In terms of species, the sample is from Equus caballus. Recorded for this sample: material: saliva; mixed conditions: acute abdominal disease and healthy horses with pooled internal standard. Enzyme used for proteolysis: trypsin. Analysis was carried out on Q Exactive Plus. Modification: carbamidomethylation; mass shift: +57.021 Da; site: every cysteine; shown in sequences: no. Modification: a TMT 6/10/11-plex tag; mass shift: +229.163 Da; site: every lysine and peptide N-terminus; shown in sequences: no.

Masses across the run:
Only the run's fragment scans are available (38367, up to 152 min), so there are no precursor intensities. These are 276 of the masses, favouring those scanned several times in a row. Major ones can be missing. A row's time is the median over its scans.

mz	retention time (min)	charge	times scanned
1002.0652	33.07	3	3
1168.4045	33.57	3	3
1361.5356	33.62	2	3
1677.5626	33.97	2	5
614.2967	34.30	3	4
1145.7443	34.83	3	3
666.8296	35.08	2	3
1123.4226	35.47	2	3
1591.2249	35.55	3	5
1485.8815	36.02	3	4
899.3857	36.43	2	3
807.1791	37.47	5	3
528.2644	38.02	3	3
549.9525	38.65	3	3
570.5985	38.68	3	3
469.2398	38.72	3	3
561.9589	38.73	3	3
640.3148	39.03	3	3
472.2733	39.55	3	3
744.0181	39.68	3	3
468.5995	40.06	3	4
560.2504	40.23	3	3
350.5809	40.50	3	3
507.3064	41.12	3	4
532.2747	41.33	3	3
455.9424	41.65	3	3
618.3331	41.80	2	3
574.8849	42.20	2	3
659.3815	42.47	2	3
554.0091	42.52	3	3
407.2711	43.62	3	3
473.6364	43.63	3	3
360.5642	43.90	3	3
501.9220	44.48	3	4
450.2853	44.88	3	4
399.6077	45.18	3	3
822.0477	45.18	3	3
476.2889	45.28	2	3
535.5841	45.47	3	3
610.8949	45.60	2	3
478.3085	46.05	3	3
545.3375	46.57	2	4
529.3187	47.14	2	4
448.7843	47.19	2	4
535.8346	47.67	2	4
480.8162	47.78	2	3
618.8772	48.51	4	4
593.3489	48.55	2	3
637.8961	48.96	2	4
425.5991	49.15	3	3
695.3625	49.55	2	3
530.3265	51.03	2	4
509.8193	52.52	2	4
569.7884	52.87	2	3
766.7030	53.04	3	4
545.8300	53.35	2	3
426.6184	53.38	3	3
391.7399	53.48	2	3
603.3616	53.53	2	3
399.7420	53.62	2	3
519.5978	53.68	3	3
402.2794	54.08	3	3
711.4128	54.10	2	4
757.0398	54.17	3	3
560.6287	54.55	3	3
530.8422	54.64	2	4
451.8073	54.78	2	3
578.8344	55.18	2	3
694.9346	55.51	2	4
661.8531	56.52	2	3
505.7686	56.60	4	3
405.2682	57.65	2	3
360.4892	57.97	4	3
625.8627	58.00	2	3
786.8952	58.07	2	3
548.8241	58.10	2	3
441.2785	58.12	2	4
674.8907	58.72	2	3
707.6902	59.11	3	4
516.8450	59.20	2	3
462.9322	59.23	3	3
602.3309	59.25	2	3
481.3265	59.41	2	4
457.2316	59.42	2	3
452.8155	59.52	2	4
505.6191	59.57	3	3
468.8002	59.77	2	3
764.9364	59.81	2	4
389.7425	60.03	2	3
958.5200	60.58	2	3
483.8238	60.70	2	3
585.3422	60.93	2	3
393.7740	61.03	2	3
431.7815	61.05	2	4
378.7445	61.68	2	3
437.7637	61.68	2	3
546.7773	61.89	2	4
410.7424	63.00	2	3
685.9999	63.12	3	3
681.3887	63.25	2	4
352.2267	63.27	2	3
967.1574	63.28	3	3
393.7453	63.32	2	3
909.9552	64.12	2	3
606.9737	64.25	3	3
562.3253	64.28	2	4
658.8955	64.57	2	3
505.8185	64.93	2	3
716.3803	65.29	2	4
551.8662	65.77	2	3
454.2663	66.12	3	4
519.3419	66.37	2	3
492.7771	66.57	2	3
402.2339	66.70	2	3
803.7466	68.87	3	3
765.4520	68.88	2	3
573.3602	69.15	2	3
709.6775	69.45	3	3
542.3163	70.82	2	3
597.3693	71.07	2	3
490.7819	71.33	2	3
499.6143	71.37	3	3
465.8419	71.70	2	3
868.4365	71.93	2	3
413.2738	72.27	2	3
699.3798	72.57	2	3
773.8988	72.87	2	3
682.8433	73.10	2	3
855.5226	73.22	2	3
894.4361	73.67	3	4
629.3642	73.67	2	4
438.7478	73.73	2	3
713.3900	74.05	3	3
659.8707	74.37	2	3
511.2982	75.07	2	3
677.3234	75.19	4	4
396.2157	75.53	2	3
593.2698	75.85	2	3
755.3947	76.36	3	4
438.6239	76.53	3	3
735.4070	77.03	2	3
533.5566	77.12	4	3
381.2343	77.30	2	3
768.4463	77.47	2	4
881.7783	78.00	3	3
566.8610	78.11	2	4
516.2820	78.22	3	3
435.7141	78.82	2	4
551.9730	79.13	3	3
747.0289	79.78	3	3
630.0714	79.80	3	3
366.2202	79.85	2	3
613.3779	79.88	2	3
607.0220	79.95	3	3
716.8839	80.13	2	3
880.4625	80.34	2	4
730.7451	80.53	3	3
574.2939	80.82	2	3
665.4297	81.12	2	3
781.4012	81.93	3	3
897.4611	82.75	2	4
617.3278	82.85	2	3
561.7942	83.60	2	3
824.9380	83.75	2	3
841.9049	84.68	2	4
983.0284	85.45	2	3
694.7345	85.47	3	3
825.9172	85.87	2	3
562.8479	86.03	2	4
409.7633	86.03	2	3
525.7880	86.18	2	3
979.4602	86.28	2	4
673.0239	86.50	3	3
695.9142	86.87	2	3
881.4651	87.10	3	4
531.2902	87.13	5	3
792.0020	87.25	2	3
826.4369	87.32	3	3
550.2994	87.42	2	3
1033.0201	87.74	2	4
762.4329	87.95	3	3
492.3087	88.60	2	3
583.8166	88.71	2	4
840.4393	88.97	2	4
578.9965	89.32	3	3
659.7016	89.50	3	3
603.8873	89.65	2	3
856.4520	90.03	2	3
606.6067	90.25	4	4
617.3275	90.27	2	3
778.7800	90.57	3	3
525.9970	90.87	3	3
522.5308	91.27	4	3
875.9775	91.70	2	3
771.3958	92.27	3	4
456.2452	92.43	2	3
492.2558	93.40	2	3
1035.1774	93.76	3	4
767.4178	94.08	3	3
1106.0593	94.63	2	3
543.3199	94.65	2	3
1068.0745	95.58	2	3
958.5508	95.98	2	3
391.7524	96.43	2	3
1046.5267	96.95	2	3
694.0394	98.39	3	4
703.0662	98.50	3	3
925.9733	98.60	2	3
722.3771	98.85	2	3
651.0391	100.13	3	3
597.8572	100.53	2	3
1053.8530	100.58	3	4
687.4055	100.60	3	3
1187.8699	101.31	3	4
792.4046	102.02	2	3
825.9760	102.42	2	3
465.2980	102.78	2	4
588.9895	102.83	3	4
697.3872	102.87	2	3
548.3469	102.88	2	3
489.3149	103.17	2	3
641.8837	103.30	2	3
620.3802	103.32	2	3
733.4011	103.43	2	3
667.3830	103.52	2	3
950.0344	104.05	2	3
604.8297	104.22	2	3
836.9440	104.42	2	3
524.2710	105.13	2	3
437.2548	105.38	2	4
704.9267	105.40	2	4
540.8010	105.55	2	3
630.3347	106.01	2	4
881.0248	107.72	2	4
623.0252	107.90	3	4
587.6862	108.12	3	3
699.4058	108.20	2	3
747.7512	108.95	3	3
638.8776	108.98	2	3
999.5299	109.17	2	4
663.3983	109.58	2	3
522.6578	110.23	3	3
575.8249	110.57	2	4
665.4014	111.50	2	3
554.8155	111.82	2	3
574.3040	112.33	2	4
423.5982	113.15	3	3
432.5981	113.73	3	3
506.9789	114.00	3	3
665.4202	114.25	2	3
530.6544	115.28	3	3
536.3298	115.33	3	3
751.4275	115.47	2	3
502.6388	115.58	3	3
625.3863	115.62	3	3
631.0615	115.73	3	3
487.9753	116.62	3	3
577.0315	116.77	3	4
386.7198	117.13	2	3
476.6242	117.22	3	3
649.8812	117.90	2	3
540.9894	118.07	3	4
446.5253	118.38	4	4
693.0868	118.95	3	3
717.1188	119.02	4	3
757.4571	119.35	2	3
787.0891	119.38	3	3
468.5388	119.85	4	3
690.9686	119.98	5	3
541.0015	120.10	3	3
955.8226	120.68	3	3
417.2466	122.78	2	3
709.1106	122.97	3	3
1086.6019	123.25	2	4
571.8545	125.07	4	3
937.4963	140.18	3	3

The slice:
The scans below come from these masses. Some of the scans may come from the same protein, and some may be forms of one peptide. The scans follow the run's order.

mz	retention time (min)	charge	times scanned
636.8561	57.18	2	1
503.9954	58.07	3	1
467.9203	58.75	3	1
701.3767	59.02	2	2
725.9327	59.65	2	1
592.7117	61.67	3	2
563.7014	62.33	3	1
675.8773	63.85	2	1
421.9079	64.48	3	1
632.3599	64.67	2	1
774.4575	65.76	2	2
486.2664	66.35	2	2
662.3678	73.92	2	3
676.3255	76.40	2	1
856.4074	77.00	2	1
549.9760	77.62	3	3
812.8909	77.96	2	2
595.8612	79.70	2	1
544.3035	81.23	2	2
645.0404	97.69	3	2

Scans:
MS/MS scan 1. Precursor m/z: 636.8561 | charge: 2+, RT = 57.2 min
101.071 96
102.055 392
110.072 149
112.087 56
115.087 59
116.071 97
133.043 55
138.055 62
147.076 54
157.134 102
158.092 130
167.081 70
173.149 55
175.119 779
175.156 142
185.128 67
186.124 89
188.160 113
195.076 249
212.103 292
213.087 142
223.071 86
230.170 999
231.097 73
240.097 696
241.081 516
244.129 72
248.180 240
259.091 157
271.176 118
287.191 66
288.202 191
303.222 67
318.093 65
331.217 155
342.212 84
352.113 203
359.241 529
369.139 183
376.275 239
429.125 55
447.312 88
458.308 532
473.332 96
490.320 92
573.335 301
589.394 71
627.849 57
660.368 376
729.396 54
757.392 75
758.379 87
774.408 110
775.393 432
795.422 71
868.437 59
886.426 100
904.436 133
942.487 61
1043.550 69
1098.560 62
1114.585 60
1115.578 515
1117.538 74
Leading candidate: TFSCTAK
How sure: toss-up
Protein: Ig-like domain-containing protein (H9GZV1), if the peptide is right
Peak identities:
376.275	y(1)
447.312	y(2)
795.422	y(5)
942.487	y(6)
331.217	b(1)
303.222	a(1)
627.849	prec-H2O^2
133.043	Imm-C(cam)
230.170	whole tag

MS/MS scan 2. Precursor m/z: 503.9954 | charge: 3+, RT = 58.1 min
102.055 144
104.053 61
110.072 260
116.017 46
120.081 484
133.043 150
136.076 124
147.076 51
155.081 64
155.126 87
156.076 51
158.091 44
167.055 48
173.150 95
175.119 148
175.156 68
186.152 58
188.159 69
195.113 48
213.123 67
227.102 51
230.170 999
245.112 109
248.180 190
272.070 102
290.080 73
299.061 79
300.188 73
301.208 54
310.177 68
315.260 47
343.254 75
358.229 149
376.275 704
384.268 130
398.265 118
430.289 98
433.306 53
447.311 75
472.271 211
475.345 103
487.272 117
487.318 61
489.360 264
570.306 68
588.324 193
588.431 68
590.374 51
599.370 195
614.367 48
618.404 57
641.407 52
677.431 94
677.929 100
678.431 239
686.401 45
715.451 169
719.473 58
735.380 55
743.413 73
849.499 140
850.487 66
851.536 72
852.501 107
Leading candidate: AKHPELK
How sure: near certain
Protein: Ig-like domain-containing protein (H9GZV1)
Peak identities:
376.275	y(1)
489.360	y(2)
618.404	y(3)
715.451	y(4)
358.229	y(4)^2
852.501	y(5)
301.208	b(1)
398.265	b(3)^2
102.055	Imm-E
110.072	Imm-H
230.170	whole tag

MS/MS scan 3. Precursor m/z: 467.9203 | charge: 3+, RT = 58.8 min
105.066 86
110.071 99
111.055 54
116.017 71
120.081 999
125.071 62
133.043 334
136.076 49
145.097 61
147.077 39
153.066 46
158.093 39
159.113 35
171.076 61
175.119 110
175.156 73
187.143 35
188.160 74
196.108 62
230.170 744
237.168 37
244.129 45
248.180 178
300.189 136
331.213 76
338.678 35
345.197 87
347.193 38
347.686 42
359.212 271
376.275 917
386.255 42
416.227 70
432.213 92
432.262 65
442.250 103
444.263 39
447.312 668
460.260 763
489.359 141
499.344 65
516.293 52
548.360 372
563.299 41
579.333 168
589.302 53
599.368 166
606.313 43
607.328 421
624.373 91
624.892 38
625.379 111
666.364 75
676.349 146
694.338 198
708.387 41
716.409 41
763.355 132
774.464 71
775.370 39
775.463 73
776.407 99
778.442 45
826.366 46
Leading candidate: ETFSCTAK
How sure: near certain
Protein: Ig-like domain-containing protein (H9GZV1)
Peak identities:
376.275	y(1)
447.312	y(2)
548.360	y(3)
708.387	y(4)
359.212	b(1)
460.260	b(2)
607.328	b(3)
442.250	b(2)-H2O
676.349	b(4)-H2O
331.213	a(1)
432.262	a(2)
579.333	a(3)
120.081	Imm-F
133.043	Imm-C(cam)
230.170	whole tag

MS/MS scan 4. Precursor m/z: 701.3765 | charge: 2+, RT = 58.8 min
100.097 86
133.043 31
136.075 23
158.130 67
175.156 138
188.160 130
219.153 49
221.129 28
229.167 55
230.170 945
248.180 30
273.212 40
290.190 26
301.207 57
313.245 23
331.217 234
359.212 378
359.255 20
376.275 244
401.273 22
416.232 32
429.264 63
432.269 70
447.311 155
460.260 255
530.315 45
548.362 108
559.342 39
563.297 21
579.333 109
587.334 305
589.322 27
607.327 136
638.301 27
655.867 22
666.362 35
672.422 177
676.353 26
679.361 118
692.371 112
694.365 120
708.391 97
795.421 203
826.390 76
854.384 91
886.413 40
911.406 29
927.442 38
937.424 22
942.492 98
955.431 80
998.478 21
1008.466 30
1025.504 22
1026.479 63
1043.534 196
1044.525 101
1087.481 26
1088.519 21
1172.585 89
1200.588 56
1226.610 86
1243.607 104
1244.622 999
The same neutral mass as scan 3, at another charge and at about the same time. Shared peaks include scan 3's b(1), b(2), b(3), y(1), y(2), y(3) and y(4).
Leading candidate: ETFSCTAK
How sure: near certain
Protein: Ig-like domain-containing protein (H9GZV1)
Peak identities:
376.275	y(1)
447.311	y(2)
548.362	y(3)
708.391	y(4)
795.421	y(5)
942.492	y(6)
1043.534	y(7)
359.212	b(1)
460.260	b(2)
607.327	b(3)
694.365	b(4)
854.384	b(5)
955.431	b(6)
1026.479	b(7)
589.322	b(3)-H2O
676.353	b(4)-H2O
937.424	b(6)-H2O
1008.466	b(7)-H2O
331.217	a(1)
432.269	a(2)
579.333	a(3)
666.362	a(4)
826.390	a(5)
927.442	a(6)
998.478	a(7)
692.371	prec-H2O^2
133.043	Imm-C(cam)
230.170	whole tag

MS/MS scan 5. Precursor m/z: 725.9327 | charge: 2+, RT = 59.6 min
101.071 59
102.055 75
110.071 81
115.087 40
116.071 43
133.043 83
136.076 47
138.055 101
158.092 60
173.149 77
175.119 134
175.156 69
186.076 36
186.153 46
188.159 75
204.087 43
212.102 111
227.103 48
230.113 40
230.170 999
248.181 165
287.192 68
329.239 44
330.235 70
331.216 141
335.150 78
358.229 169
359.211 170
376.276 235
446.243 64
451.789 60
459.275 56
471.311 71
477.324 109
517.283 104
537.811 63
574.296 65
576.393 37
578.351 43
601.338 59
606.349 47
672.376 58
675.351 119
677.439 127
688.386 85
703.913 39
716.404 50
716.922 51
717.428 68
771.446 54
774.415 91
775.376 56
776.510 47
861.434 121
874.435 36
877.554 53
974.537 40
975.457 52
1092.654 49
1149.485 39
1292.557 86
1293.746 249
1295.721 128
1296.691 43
Leading candidate: ESQTVSITK
How sure: near certain
Protein: Ig-like domain-containing protein (H9GZV1)
Peak identities:
376.276	y(1)
477.324	y(2)
677.439	y(4)
776.510	y(5)
877.554	y(6)
1092.654	y(8)
359.211	b(1)
446.243	b(2)
574.296	b(3)
675.351	b(4)
774.415	b(5)
974.537	b(7)
537.811	y(8)-H2O^2
331.216	a(1)
716.922	prec-H2O^2
717.428	prec-NH3^2
101.071	Imm-Q
102.055	Imm-E
230.170	whole tag

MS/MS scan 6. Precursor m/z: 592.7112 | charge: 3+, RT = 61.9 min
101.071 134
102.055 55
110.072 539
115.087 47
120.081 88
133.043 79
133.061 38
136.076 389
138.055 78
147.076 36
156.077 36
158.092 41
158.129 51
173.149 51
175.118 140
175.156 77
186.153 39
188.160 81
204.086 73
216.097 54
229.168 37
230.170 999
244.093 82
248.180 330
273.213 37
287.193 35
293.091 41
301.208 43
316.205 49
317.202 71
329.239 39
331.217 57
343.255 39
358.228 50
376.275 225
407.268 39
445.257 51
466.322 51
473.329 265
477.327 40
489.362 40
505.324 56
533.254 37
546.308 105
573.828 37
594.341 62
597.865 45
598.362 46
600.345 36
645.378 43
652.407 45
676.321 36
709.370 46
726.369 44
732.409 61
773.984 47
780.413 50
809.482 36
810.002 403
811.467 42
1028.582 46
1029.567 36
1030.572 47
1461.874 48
Leading candidate: SQTVSITKPK
How sure: very likely
Protein: Ig-like domain-containing protein (H9GZV1)
Peak identities:
376.275	y(1)
473.329	y(2)
466.322	y(4)^2
317.202	b(1)
445.257	b(2)
546.308	b(3)
645.378	b(4)
732.409	b(5)
652.407	b(8)^2
101.071	Imm-Q
230.170	whole tag

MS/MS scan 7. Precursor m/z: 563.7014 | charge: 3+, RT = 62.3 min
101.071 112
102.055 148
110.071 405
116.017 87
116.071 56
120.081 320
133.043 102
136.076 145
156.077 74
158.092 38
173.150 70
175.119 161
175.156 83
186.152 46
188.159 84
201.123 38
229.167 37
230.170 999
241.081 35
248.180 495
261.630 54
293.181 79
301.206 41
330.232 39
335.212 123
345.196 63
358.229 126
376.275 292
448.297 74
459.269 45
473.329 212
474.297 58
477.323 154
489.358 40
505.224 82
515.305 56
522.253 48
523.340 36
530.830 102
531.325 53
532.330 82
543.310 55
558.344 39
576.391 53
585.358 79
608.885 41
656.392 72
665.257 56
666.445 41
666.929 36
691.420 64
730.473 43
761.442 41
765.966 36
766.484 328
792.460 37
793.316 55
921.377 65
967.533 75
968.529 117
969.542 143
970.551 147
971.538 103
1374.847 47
Relative to scan 6, the neutral mass is about 87.03 Da lighter. Recurring here: scan 6's y(1) and y(2). Shifted by that mass, divided by the ion's charge: scan 6's b(2) to 358.229 (b(1) here), b(4) to 558.344 (b(3) here), b(8)^2 to 608.885 (b(7)^2 here).
Leading candidate: QTVSITKPK
How sure: likely
Protein: Ig-like domain-containing protein (H9GZV1), if the peptide is right
Peak identities:
376.275	y(1)
473.329	y(2)
358.229	b(1)
558.344	b(3)
608.885	b(7)^2
330.232	a(1)
101.071	Imm-Q
230.170	whole tag

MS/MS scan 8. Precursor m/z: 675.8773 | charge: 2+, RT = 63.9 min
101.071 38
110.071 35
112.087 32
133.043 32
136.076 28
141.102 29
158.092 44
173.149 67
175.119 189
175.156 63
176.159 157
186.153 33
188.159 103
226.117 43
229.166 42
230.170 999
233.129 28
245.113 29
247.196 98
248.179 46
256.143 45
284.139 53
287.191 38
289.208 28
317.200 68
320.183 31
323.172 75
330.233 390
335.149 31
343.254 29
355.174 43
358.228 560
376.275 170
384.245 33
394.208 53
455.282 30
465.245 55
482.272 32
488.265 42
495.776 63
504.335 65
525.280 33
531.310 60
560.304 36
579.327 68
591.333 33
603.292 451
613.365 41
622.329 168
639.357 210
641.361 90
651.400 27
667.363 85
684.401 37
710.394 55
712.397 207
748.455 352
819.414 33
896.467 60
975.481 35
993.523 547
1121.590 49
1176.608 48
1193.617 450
Leading candidate: SGNDPFQK
How sure: near certain
Protein: Ig-like domain-containing protein (H9GZV1)
Peak identities:
376.275	y(1)
504.335	y(2)
651.400	y(3)
748.455	y(4)
317.200	b(1)
488.265	b(3)
603.292	b(4)
975.481	b(7)
289.208	a(1)
667.363	prec-NH3^2
101.071	Imm-Q
230.170	whole tag

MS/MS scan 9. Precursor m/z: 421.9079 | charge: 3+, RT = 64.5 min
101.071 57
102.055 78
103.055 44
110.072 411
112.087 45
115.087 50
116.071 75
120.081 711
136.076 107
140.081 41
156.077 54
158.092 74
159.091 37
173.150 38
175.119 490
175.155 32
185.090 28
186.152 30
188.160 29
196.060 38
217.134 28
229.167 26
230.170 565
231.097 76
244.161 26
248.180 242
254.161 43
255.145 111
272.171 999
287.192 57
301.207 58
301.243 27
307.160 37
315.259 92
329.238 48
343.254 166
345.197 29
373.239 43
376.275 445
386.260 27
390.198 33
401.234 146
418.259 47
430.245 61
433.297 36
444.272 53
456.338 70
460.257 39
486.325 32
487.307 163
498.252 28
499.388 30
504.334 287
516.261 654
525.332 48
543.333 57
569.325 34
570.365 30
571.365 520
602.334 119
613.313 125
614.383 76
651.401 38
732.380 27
Relative to scan 8, this peptide measures about 87.04 Da lighter. The peaks in common include that scan's y(1), y(2) and y(3). Moved by the same mass: scan 8's b(3) to 401.234 (b(2) here), b(4) to 516.261 (b(3) here).
Leading candidate: GNDPFQK
How sure: near certain
Protein: Ig-like domain-containing protein (H9GZV1)
Peak identities:
376.275	y(1)
504.334	y(2)
651.401	y(3)
287.192	b(1)
401.234	b(2)
516.261	b(3)
613.313	b(4)
486.325	y(2)-H2O
487.307	y(2)-NH3
244.161	y(2)-NH3^2
498.252	b(3)-H2O
373.239	a(2)
101.071	Imm-Q
120.081	Imm-F
230.170	whole tag

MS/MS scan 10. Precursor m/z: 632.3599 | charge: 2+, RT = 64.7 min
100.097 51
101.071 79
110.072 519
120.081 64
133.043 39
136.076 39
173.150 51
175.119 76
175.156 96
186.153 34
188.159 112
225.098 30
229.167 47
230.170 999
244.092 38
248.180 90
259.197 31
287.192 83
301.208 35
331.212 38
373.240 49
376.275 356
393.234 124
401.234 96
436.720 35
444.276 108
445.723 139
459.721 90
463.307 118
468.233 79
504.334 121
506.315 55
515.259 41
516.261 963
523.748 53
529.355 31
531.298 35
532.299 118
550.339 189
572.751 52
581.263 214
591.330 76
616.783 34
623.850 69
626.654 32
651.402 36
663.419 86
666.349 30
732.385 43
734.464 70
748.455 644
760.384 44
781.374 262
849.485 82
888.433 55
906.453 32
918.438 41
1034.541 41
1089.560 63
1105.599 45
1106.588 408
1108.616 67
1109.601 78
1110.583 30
Same neutral mass as scan 9, at another charge and at about the same time. The peaks in common include that scan's b(1), b(2), b(3), y(1), y(2) and y(3).
Leading candidate: GNDPFQK
How sure: near certain
Protein: Ig-like domain-containing protein (H9GZV1)
Peak identities:
376.275	y(1)
504.334	y(2)
651.402	y(3)
748.455	y(4)
287.192	b(1)
401.234	b(2)
516.261	b(3)
760.384	b(5)
888.433	b(6)
259.197	a(1)
373.240	a(2)
732.385	a(5)
623.850	prec-NH3^2
101.071	Imm-Q
120.081	Imm-F
230.170	whole tag

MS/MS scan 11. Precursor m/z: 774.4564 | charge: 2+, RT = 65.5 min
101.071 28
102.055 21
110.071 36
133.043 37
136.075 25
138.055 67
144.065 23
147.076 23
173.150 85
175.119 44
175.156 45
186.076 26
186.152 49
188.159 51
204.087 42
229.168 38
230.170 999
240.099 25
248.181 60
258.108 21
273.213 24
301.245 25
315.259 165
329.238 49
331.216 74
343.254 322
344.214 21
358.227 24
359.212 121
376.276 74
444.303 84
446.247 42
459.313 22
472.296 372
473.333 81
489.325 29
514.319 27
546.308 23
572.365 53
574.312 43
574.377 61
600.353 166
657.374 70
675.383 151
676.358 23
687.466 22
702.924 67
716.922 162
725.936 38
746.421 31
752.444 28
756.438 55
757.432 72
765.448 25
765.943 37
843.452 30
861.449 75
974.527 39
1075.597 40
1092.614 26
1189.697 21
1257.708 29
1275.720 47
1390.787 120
Against scan 5, this peptide measures about 97.05 Da heavier. Recurring here: scan 5's b(1), b(2) and b(7). Moved by the same mass: that scan's y(1) to 473.333 (y(2) here), y(2) to 574.377 (y(3) here), y(8) to 1189.697 (y(9) here).
Leading candidate: ESQTVSITKP
How sure: near certain
Protein: Ig-like domain-containing protein (H9GZV1)
Peak identities:
473.333	y(2)
574.377	y(3)
687.466	y(4)
1189.697	y(9)
359.212	b(1)
446.247	b(2)
574.312	b(3)
861.449	b(6)
974.527	b(7)
1075.597	b(8)
716.922	b(9)^2
843.452	b(6)-H2O
331.216	a(1)
546.308	a(3)
765.448	prec-H2O^2
765.943	prec-NH3^2
101.071	Imm-Q
102.055	Imm-E
230.170	whole tag

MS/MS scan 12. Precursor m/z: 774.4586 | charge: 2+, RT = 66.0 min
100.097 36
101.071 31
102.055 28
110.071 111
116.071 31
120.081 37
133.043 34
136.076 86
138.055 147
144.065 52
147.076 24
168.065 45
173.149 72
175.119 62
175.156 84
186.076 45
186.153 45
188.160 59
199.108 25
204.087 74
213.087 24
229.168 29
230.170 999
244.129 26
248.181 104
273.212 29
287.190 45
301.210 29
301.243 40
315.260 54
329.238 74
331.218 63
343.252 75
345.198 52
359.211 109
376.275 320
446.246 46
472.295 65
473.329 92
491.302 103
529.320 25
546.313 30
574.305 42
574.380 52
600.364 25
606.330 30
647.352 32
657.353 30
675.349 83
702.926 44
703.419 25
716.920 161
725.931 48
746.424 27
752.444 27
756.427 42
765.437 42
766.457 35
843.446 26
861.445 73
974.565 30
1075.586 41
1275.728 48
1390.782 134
Same precursor as scan 11. The peaks in common include scan 11's b(1), b(2), b(3), b(6), b(8), b(9)^2, y(2) and y(3).
Leading candidate: ESQTVSITKP
How sure: near certain
Protein: Ig-like domain-containing protein (H9GZV1)
Peak identities:
116.071	y(1)
473.329	y(2)
574.380	y(3)
359.211	b(1)
446.246	b(2)
574.305	b(3)
675.349	b(4)
861.445	b(6)
1075.586	b(8)
716.920	b(9)^2
657.353	b(4)-H2O
843.446	b(6)-H2O
331.218	a(1)
546.313	a(3)
765.437	prec-H2O^2
101.071	Imm-Q
102.055	Imm-E
230.170	whole tag

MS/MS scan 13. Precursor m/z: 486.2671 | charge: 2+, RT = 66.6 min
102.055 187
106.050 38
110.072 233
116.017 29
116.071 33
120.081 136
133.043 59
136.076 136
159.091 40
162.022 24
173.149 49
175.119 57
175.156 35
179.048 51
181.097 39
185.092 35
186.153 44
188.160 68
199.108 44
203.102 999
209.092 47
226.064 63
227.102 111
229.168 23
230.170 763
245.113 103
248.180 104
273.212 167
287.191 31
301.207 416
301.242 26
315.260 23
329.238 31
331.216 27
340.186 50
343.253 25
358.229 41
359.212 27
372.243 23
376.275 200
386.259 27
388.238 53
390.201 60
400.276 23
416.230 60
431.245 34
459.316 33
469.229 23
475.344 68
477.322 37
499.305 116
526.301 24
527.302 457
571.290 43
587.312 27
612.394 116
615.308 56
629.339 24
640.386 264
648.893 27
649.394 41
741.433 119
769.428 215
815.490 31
Leading candidate: APELEPS
How sure: very likely
Protein: Ig-like domain-containing protein (H9GZV1)
Peak identities:
106.050	y(1)
203.102	y(2)
301.207	b(1)
527.302	b(3)
640.386	b(4)
769.428	b(5)
185.092	y(2)-H2O
273.212	a(1)
499.305	a(3)
612.394	a(4)
741.433	a(5)
199.108	internal PE-CO
209.092	internal PE-H2O
227.102	internal PE
340.186	internal PEL
469.229	internal PELE
102.055	Imm-E
230.170	whole tag

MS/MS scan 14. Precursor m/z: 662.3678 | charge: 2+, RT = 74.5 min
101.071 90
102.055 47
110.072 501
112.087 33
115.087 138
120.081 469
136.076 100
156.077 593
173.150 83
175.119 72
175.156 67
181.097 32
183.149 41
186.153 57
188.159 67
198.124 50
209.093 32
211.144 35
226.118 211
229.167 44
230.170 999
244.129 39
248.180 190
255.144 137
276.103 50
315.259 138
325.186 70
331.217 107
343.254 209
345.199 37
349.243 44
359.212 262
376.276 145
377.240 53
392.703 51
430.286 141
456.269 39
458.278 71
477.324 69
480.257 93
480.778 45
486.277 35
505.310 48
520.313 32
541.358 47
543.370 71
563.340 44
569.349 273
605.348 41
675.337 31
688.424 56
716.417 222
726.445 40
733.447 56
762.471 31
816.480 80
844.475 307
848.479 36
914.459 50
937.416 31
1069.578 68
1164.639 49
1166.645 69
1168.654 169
Leading candidate: EPLFQPQVH
How sure: near certain
Protein: Ig-like domain-containing protein (H9GZV1)
Peak identities:
156.077	y(1)
255.144	y(2)
480.257	y(4)
359.212	b(1)
456.269	b(2)
569.349	b(3)
716.417	b(4)
844.475	b(5)
1069.578	b(7)
1168.654	b(8)
331.217	a(1)
541.358	a(3)
688.424	a(4)
816.480	a(5)
183.149	internal PL-CO
198.124	internal QP-CO
211.144	internal PL
226.118	internal QP
325.186	internal PQV
101.071	Imm-Q
102.055	Imm-E
110.072	Imm-H
120.081	Imm-F
230.170	whole tag

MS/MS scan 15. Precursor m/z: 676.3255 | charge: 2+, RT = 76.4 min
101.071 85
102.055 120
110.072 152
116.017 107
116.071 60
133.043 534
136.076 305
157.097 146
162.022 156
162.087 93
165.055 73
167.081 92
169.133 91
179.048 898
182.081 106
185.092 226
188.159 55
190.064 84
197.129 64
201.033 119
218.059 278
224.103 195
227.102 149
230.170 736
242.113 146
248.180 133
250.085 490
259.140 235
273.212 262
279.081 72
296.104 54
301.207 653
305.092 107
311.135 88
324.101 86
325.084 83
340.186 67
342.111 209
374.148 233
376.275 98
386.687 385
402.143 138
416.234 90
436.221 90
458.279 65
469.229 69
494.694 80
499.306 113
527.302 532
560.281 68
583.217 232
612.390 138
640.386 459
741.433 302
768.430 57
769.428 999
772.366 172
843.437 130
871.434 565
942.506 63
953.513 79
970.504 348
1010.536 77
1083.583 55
Compared with scan 13, this peptide measures about 380.12 Da heavier. Shared peaks include scan 13's b(1), b(3), b(4) and b(5). Moved by the same mass: that scan's y(2) to 583.217 (y(5) here).
Leading candidate: APELEPSGCY
How sure: near certain
Protein: Ig-like domain-containing protein (H9GZV1)
Peak identities:
182.081	y(1)
342.111	y(2)
583.217	y(5)
301.207	b(1)
527.302	b(3)
640.386	b(4)
769.428	b(5)
953.513	b(7)
1010.536	b(8)
324.101	y(2)-H2O
273.212	a(1)
499.306	a(3)
612.390	a(4)
741.433	a(5)
224.103	internal PSG-H2O
242.113	internal PSG
305.092	internal SGC
340.186	internal PEL
402.143	internal PSGC
469.229	internal PELE
102.055	Imm-E
133.043	Imm-C(cam)
136.076	Imm-Y
230.170	whole tag

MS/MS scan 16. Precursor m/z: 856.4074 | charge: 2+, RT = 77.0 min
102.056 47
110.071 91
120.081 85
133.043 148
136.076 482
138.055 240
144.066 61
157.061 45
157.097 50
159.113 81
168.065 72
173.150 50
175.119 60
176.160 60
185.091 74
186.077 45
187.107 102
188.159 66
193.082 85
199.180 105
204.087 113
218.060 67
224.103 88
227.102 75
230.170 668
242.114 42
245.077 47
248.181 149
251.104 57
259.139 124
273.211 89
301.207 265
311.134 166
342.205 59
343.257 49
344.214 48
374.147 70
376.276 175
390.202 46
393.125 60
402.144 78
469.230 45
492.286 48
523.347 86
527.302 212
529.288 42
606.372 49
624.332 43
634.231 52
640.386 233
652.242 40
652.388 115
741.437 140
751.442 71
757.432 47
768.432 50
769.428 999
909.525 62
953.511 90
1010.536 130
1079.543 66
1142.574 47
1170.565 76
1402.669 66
Against scan 15, this peptide measures about 360.16 Da heavier. The peaks in common include scan 15's b(1), b(3), b(4), b(5), b(7) and b(8).
Leading candidate: APELEPSGCYSVSS
How sure: near certain
Protein: Ig-like domain-containing protein (H9GZV1)
Peak identities:
193.082	y(2)
301.207	b(1)
527.302	b(3)
640.386	b(4)
769.428	b(5)
953.511	b(7)
1010.536	b(8)
1170.565	b(9)
273.211	a(1)
741.437	a(5)
1142.574	a(9)
224.103	internal PSG-H2O
242.114	internal PSG
402.144	internal PSGC
469.230	internal PELE
652.242	internal PSGCYS
102.056	Imm-E
133.043	Imm-C(cam)
136.076	Imm-Y
230.170	whole tag

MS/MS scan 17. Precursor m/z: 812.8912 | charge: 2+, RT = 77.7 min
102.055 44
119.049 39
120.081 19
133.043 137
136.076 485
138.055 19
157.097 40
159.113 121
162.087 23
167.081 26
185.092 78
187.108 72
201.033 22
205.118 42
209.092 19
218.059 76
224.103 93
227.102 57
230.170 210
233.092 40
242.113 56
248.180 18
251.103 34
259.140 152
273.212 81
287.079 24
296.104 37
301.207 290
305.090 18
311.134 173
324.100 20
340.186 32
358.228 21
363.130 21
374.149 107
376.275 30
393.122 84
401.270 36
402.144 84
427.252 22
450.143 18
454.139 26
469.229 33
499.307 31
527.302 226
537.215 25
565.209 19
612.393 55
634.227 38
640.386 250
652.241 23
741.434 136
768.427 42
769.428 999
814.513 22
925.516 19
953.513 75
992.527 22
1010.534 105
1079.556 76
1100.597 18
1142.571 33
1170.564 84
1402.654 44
Compared with scan 16, the neutral mass is about 87.03 Da lighter. Shared peaks include scan 16's b(1), b(3), b(4), b(5), b(7), b(8) and b(9).
Leading candidate: APELEPSGCYSVS
How sure: near certain
Protein: Ig-like domain-containing protein (H9GZV1)
Peak identities:
205.118	y(2)
301.207	b(1)
527.302	b(3)
640.386	b(4)
769.428	b(5)
953.513	b(7)
1010.534	b(8)
1170.564	b(9)
187.108	y(2)-H2O
992.527	b(8)-H2O
1402.654	b(11)-H2O
273.212	a(1)
499.307	a(3)
612.393	a(4)
741.434	a(5)
925.516	a(7)
1142.571	a(9)
157.097	internal PS-CO
167.081	internal PS-H2O
185.092	internal PS
209.092	internal PE-H2O
218.059	internal GC
224.103	internal PSG-H2O
227.102	internal PE
233.092	internal YS-H2O
242.113	internal PSG
251.103	internal YS
287.079	internal SGC-H2O
296.104	internal CY-CO
305.090	internal SGC
324.100	internal CY
340.186	internal PEL
402.144	internal PSGC
469.229	internal PELE
565.209	internal PSGCY
652.241	internal PSGCYS
102.055	Imm-E
133.043	Imm-C(cam)
136.076	Imm-Y
230.170	whole tag

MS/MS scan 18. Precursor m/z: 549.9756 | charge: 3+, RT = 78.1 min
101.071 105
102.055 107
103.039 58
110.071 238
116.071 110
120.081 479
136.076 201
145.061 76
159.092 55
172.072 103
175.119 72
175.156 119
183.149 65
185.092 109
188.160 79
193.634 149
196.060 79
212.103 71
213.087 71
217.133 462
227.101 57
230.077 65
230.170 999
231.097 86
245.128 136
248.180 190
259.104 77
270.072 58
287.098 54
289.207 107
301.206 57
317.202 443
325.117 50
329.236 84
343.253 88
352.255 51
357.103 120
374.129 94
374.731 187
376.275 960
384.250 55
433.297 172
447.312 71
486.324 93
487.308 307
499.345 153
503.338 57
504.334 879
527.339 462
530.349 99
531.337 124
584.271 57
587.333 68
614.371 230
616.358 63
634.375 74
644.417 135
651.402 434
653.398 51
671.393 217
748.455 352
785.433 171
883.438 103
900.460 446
Compared with scan 8, the neutral mass is about 297.16 Da heavier. Recurring here: scan 8's b(1), y(1), y(2), y(3) and y(4). Shifted by that mass: that scan's b(3) to 785.433 (b(6) here), b(4) to 900.460 (b(7) here).
Leading candidate: SPLSGNDPFQK
How sure: near certain
Protein: Ig-like domain-containing protein (H9GZV1)
Peak identities:
376.275	y(1)
504.334	y(2)
651.402	y(3)
748.455	y(4)
374.731	y(4)^2
317.202	b(1)
527.339	b(3)
614.371	b(4)
671.393	b(5)
785.433	b(6)
900.460	b(7)
486.324	y(2)-H2O
487.308	y(2)-NH3
634.375	y(3)-NH3
883.438	b(7)-NH3
289.207	a(1)
499.345	a(3)
145.061	internal SG
172.072	internal GN
185.092	internal DP-CO
213.087	internal DP
217.133	internal PF-CO
230.077	internal ND
245.128	internal PF
259.104	internal SGN
287.098	internal GND
374.129	internal SGND
584.271	internal PLSGND
101.071	Imm-Q
120.081	Imm-F
230.170	whole tag

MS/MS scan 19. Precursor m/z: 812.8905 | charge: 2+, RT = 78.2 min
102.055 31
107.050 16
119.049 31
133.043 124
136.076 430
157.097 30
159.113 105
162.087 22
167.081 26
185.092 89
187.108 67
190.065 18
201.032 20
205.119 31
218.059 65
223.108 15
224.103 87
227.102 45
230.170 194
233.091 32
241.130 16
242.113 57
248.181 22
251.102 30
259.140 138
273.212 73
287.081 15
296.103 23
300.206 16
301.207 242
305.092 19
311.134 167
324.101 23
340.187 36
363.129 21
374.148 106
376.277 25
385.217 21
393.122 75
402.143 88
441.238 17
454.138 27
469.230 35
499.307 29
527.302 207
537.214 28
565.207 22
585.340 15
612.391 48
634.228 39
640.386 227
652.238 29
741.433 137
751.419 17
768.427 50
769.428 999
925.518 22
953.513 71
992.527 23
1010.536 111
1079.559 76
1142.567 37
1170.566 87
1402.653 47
The same precursor as scan 17. Recurring here: scan 17's b(1), b(3), b(4), b(5), b(7), b(8), b(9) and y(2).
Leading candidate: APELEPSGCYSVS
How sure: near certain
Protein: Ig-like domain-containing protein (H9GZV1)
Peak identities:
205.119	y(2)
301.207	b(1)
527.302	b(3)
640.386	b(4)
769.428	b(5)
953.513	b(7)
1010.536	b(8)
1170.566	b(9)
187.108	y(2)-H2O
751.419	b(5)-H2O
992.527	b(8)-H2O
1402.653	b(11)-H2O
273.212	a(1)
499.307	a(3)
612.391	a(4)
741.433	a(5)
925.518	a(7)
1142.567	a(9)
157.097	internal PS-CO
167.081	internal PS-H2O
185.092	internal PS
190.065	internal GC-CO
218.059	internal GC
223.108	internal YS-CO
224.103	internal PSG-H2O
227.102	internal PE
233.091	internal YS-H2O
242.113	internal PSG
251.102	internal YS
287.081	internal SGC-H2O
296.103	internal CY-CO
305.092	internal SGC
324.101	internal CY
340.187	internal PEL
402.143	internal PSGC
469.230	internal PELE
565.207	internal PSGCY
652.238	internal PSGCYS
102.055	Imm-E
133.043	Imm-C(cam)
136.076	Imm-Y
230.170	whole tag

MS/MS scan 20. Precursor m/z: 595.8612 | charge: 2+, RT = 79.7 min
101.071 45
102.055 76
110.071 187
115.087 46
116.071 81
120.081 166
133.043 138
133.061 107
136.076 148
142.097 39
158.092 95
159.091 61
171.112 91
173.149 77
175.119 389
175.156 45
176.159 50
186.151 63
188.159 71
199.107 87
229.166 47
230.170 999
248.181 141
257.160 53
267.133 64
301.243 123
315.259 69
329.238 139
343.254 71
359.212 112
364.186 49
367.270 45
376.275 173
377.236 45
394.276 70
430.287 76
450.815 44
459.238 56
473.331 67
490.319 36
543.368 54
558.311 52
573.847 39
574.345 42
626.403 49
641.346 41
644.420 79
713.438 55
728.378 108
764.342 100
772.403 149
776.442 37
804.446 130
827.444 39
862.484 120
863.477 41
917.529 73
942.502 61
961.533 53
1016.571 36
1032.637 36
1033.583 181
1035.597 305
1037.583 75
Leading candidate: VTLTCLVR
How sure: near certain
Protein: Ig-like domain-containing protein (H9GZV1)
Peak identities:
175.119	y(1)
862.484	y(7)
329.238	b(1)
430.287	b(2)
543.368	b(3)
644.420	b(4)
804.446	b(5)
917.529	b(6)
158.092	y(1)-NH3
257.160	y(2)-NH3
626.403	b(4)-H2O
301.243	a(1)
133.043	Imm-C(cam)
230.170	whole tag

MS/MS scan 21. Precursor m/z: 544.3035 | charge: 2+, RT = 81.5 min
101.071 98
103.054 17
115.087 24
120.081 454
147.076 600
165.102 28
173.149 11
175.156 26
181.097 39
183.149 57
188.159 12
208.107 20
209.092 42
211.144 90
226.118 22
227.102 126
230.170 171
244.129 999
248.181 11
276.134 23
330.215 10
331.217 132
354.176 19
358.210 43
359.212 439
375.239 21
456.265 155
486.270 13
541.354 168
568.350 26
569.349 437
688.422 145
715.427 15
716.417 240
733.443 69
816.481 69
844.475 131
Compared with scan 14, this peptide measures about 236.13 Da lighter. The peaks in common include scan 14's b(1), b(2), b(3), b(4) and b(5). Shifted by that mass: that scan's y(4) to 244.129 (y(2) here).
Leading candidate: EPLFQPQ
How sure: near certain
Protein: Ig-like domain-containing protein (H9GZV1)
Peak identities:
147.076	y(1)
244.129	y(2)
359.212	b(1)
456.265	b(2)
569.349	b(3)
716.417	b(4)
844.475	b(5)
226.118	y(2)-H2O
227.102	y(2)-NH3
354.176	y(3)-H2O
331.217	a(1)
541.354	a(3)
688.422	a(4)
816.481	a(5)
183.149	internal PL-CO
211.144	internal PL
276.134	internal FQ
358.210	internal PLF
486.270	internal PLFQ
101.071	Imm-Q
120.081	Imm-F
230.170	whole tag

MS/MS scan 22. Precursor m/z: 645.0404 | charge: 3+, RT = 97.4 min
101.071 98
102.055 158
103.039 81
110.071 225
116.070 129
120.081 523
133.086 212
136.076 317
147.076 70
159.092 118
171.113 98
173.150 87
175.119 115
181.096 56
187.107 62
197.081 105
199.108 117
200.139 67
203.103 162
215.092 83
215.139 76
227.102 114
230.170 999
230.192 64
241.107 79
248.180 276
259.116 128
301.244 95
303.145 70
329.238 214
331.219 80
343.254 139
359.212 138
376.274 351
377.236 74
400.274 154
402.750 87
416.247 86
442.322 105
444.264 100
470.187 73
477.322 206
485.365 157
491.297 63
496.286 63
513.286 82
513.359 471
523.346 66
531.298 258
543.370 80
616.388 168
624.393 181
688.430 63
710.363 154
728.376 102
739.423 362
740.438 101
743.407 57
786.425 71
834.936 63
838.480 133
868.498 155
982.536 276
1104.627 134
Leading candidate: EPGQSVPTFAVTSLLR at M+2
How sure: toss-up
Protein: Ig-like domain-containing protein (H9GZV1), if the peptide is right
Peak identities:
175.119	y(1)
688.430	y(6)
359.212	b(1)
513.286	b(3)
728.376	b(5)
710.363	b(5)-H2O
331.219	a(1)
101.071	Imm-Q
102.055	Imm-E
120.081	Imm-F
230.170	whole tag

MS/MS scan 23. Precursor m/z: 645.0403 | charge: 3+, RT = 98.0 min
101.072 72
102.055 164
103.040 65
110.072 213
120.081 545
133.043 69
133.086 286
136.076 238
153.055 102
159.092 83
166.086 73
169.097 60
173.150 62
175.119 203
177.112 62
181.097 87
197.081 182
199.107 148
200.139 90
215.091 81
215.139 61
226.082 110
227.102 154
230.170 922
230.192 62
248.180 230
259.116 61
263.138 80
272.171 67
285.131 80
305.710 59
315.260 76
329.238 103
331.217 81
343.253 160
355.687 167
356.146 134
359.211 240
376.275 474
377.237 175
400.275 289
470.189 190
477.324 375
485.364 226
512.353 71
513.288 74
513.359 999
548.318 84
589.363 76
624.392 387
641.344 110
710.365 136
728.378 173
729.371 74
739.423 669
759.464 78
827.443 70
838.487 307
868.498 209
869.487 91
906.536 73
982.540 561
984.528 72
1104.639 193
Leading candidate: EPGQSVPTFAVTSLLR at M+2
How sure: very likely
Protein: Ig-like domain-containing protein (H9GZV1)
Peak identities:
175.119	y(1)
589.363	y(5)
759.464	y(7)
906.536	y(8)
1104.639	y(10)
359.211	b(1)
513.288	b(3)
641.344	b(4)
728.378	b(5)
827.443	b(6)
710.365	b(5)-H2O
331.217	a(1)
101.072	Imm-Q
102.055	Imm-E
120.081	Imm-F
230.170	whole tag

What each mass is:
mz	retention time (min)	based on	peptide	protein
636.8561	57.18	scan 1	TFSCTAK (uncertain)	Ig-like domain-containing protein (H9GZV1), if the peptide is right
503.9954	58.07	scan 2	AKHPELK	Ig-like domain-containing protein (H9GZV1)
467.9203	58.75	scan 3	ETFSCTAK	Ig-like domain-containing protein (H9GZV1)
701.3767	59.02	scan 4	ETFSCTAK	Ig-like domain-containing protein (H9GZV1)
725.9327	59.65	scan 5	ESQTVSITK	Ig-like domain-containing protein (H9GZV1)
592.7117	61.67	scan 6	SQTVSITKPK	Ig-like domain-containing protein (H9GZV1)
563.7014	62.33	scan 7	QTVSITKPK (uncertain)	Ig-like domain-containing protein (H9GZV1), if the peptide is right
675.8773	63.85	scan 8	SGNDPFQK	Ig-like domain-containing protein (H9GZV1)
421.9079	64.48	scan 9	GNDPFQK	Ig-like domain-containing protein (H9GZV1)
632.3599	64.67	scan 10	GNDPFQK	Ig-like domain-containing protein (H9GZV1)
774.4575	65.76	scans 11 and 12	ESQTVSITKP	Ig-like domain-containing protein (H9GZV1)
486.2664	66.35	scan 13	APELEPS	Ig-like domain-containing protein (H9GZV1)
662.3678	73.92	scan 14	EPLFQPQVH	Ig-like domain-containing protein (H9GZV1)
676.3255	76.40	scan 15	APELEPSGCY	Ig-like domain-containing protein (H9GZV1)
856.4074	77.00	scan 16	APELEPSGCYSVSS	Ig-like domain-containing protein (H9GZV1)
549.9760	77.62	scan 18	SPLSGNDPFQK	Ig-like domain-containing protein (H9GZV1)
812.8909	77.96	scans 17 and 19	APELEPSGCYSVS	Ig-like domain-containing protein (H9GZV1)
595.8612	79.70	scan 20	VTLTCLVR	Ig-like domain-containing protein (H9GZV1)
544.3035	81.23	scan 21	EPLFQPQ	Ig-like domain-containing protein (H9GZV1)
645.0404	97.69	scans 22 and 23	EPGQSVPTFAVTSLLR at M+2	Ig-like domain-containing protein (H9GZV1)

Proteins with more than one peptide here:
- Scans 2, 3, 4, 5, 6, 8, 9, 10, 11, 12, 13, 14, 15, 16, 17, 18, 19, 20, 21 and 23: 16 peptides of Ig-like domain-containing protein (H9GZV1). These scans cover residues 171-195, 208-240, 255-262 and 293-308 of its 362 residues. Scans 1, 7 and 22 may belong here too.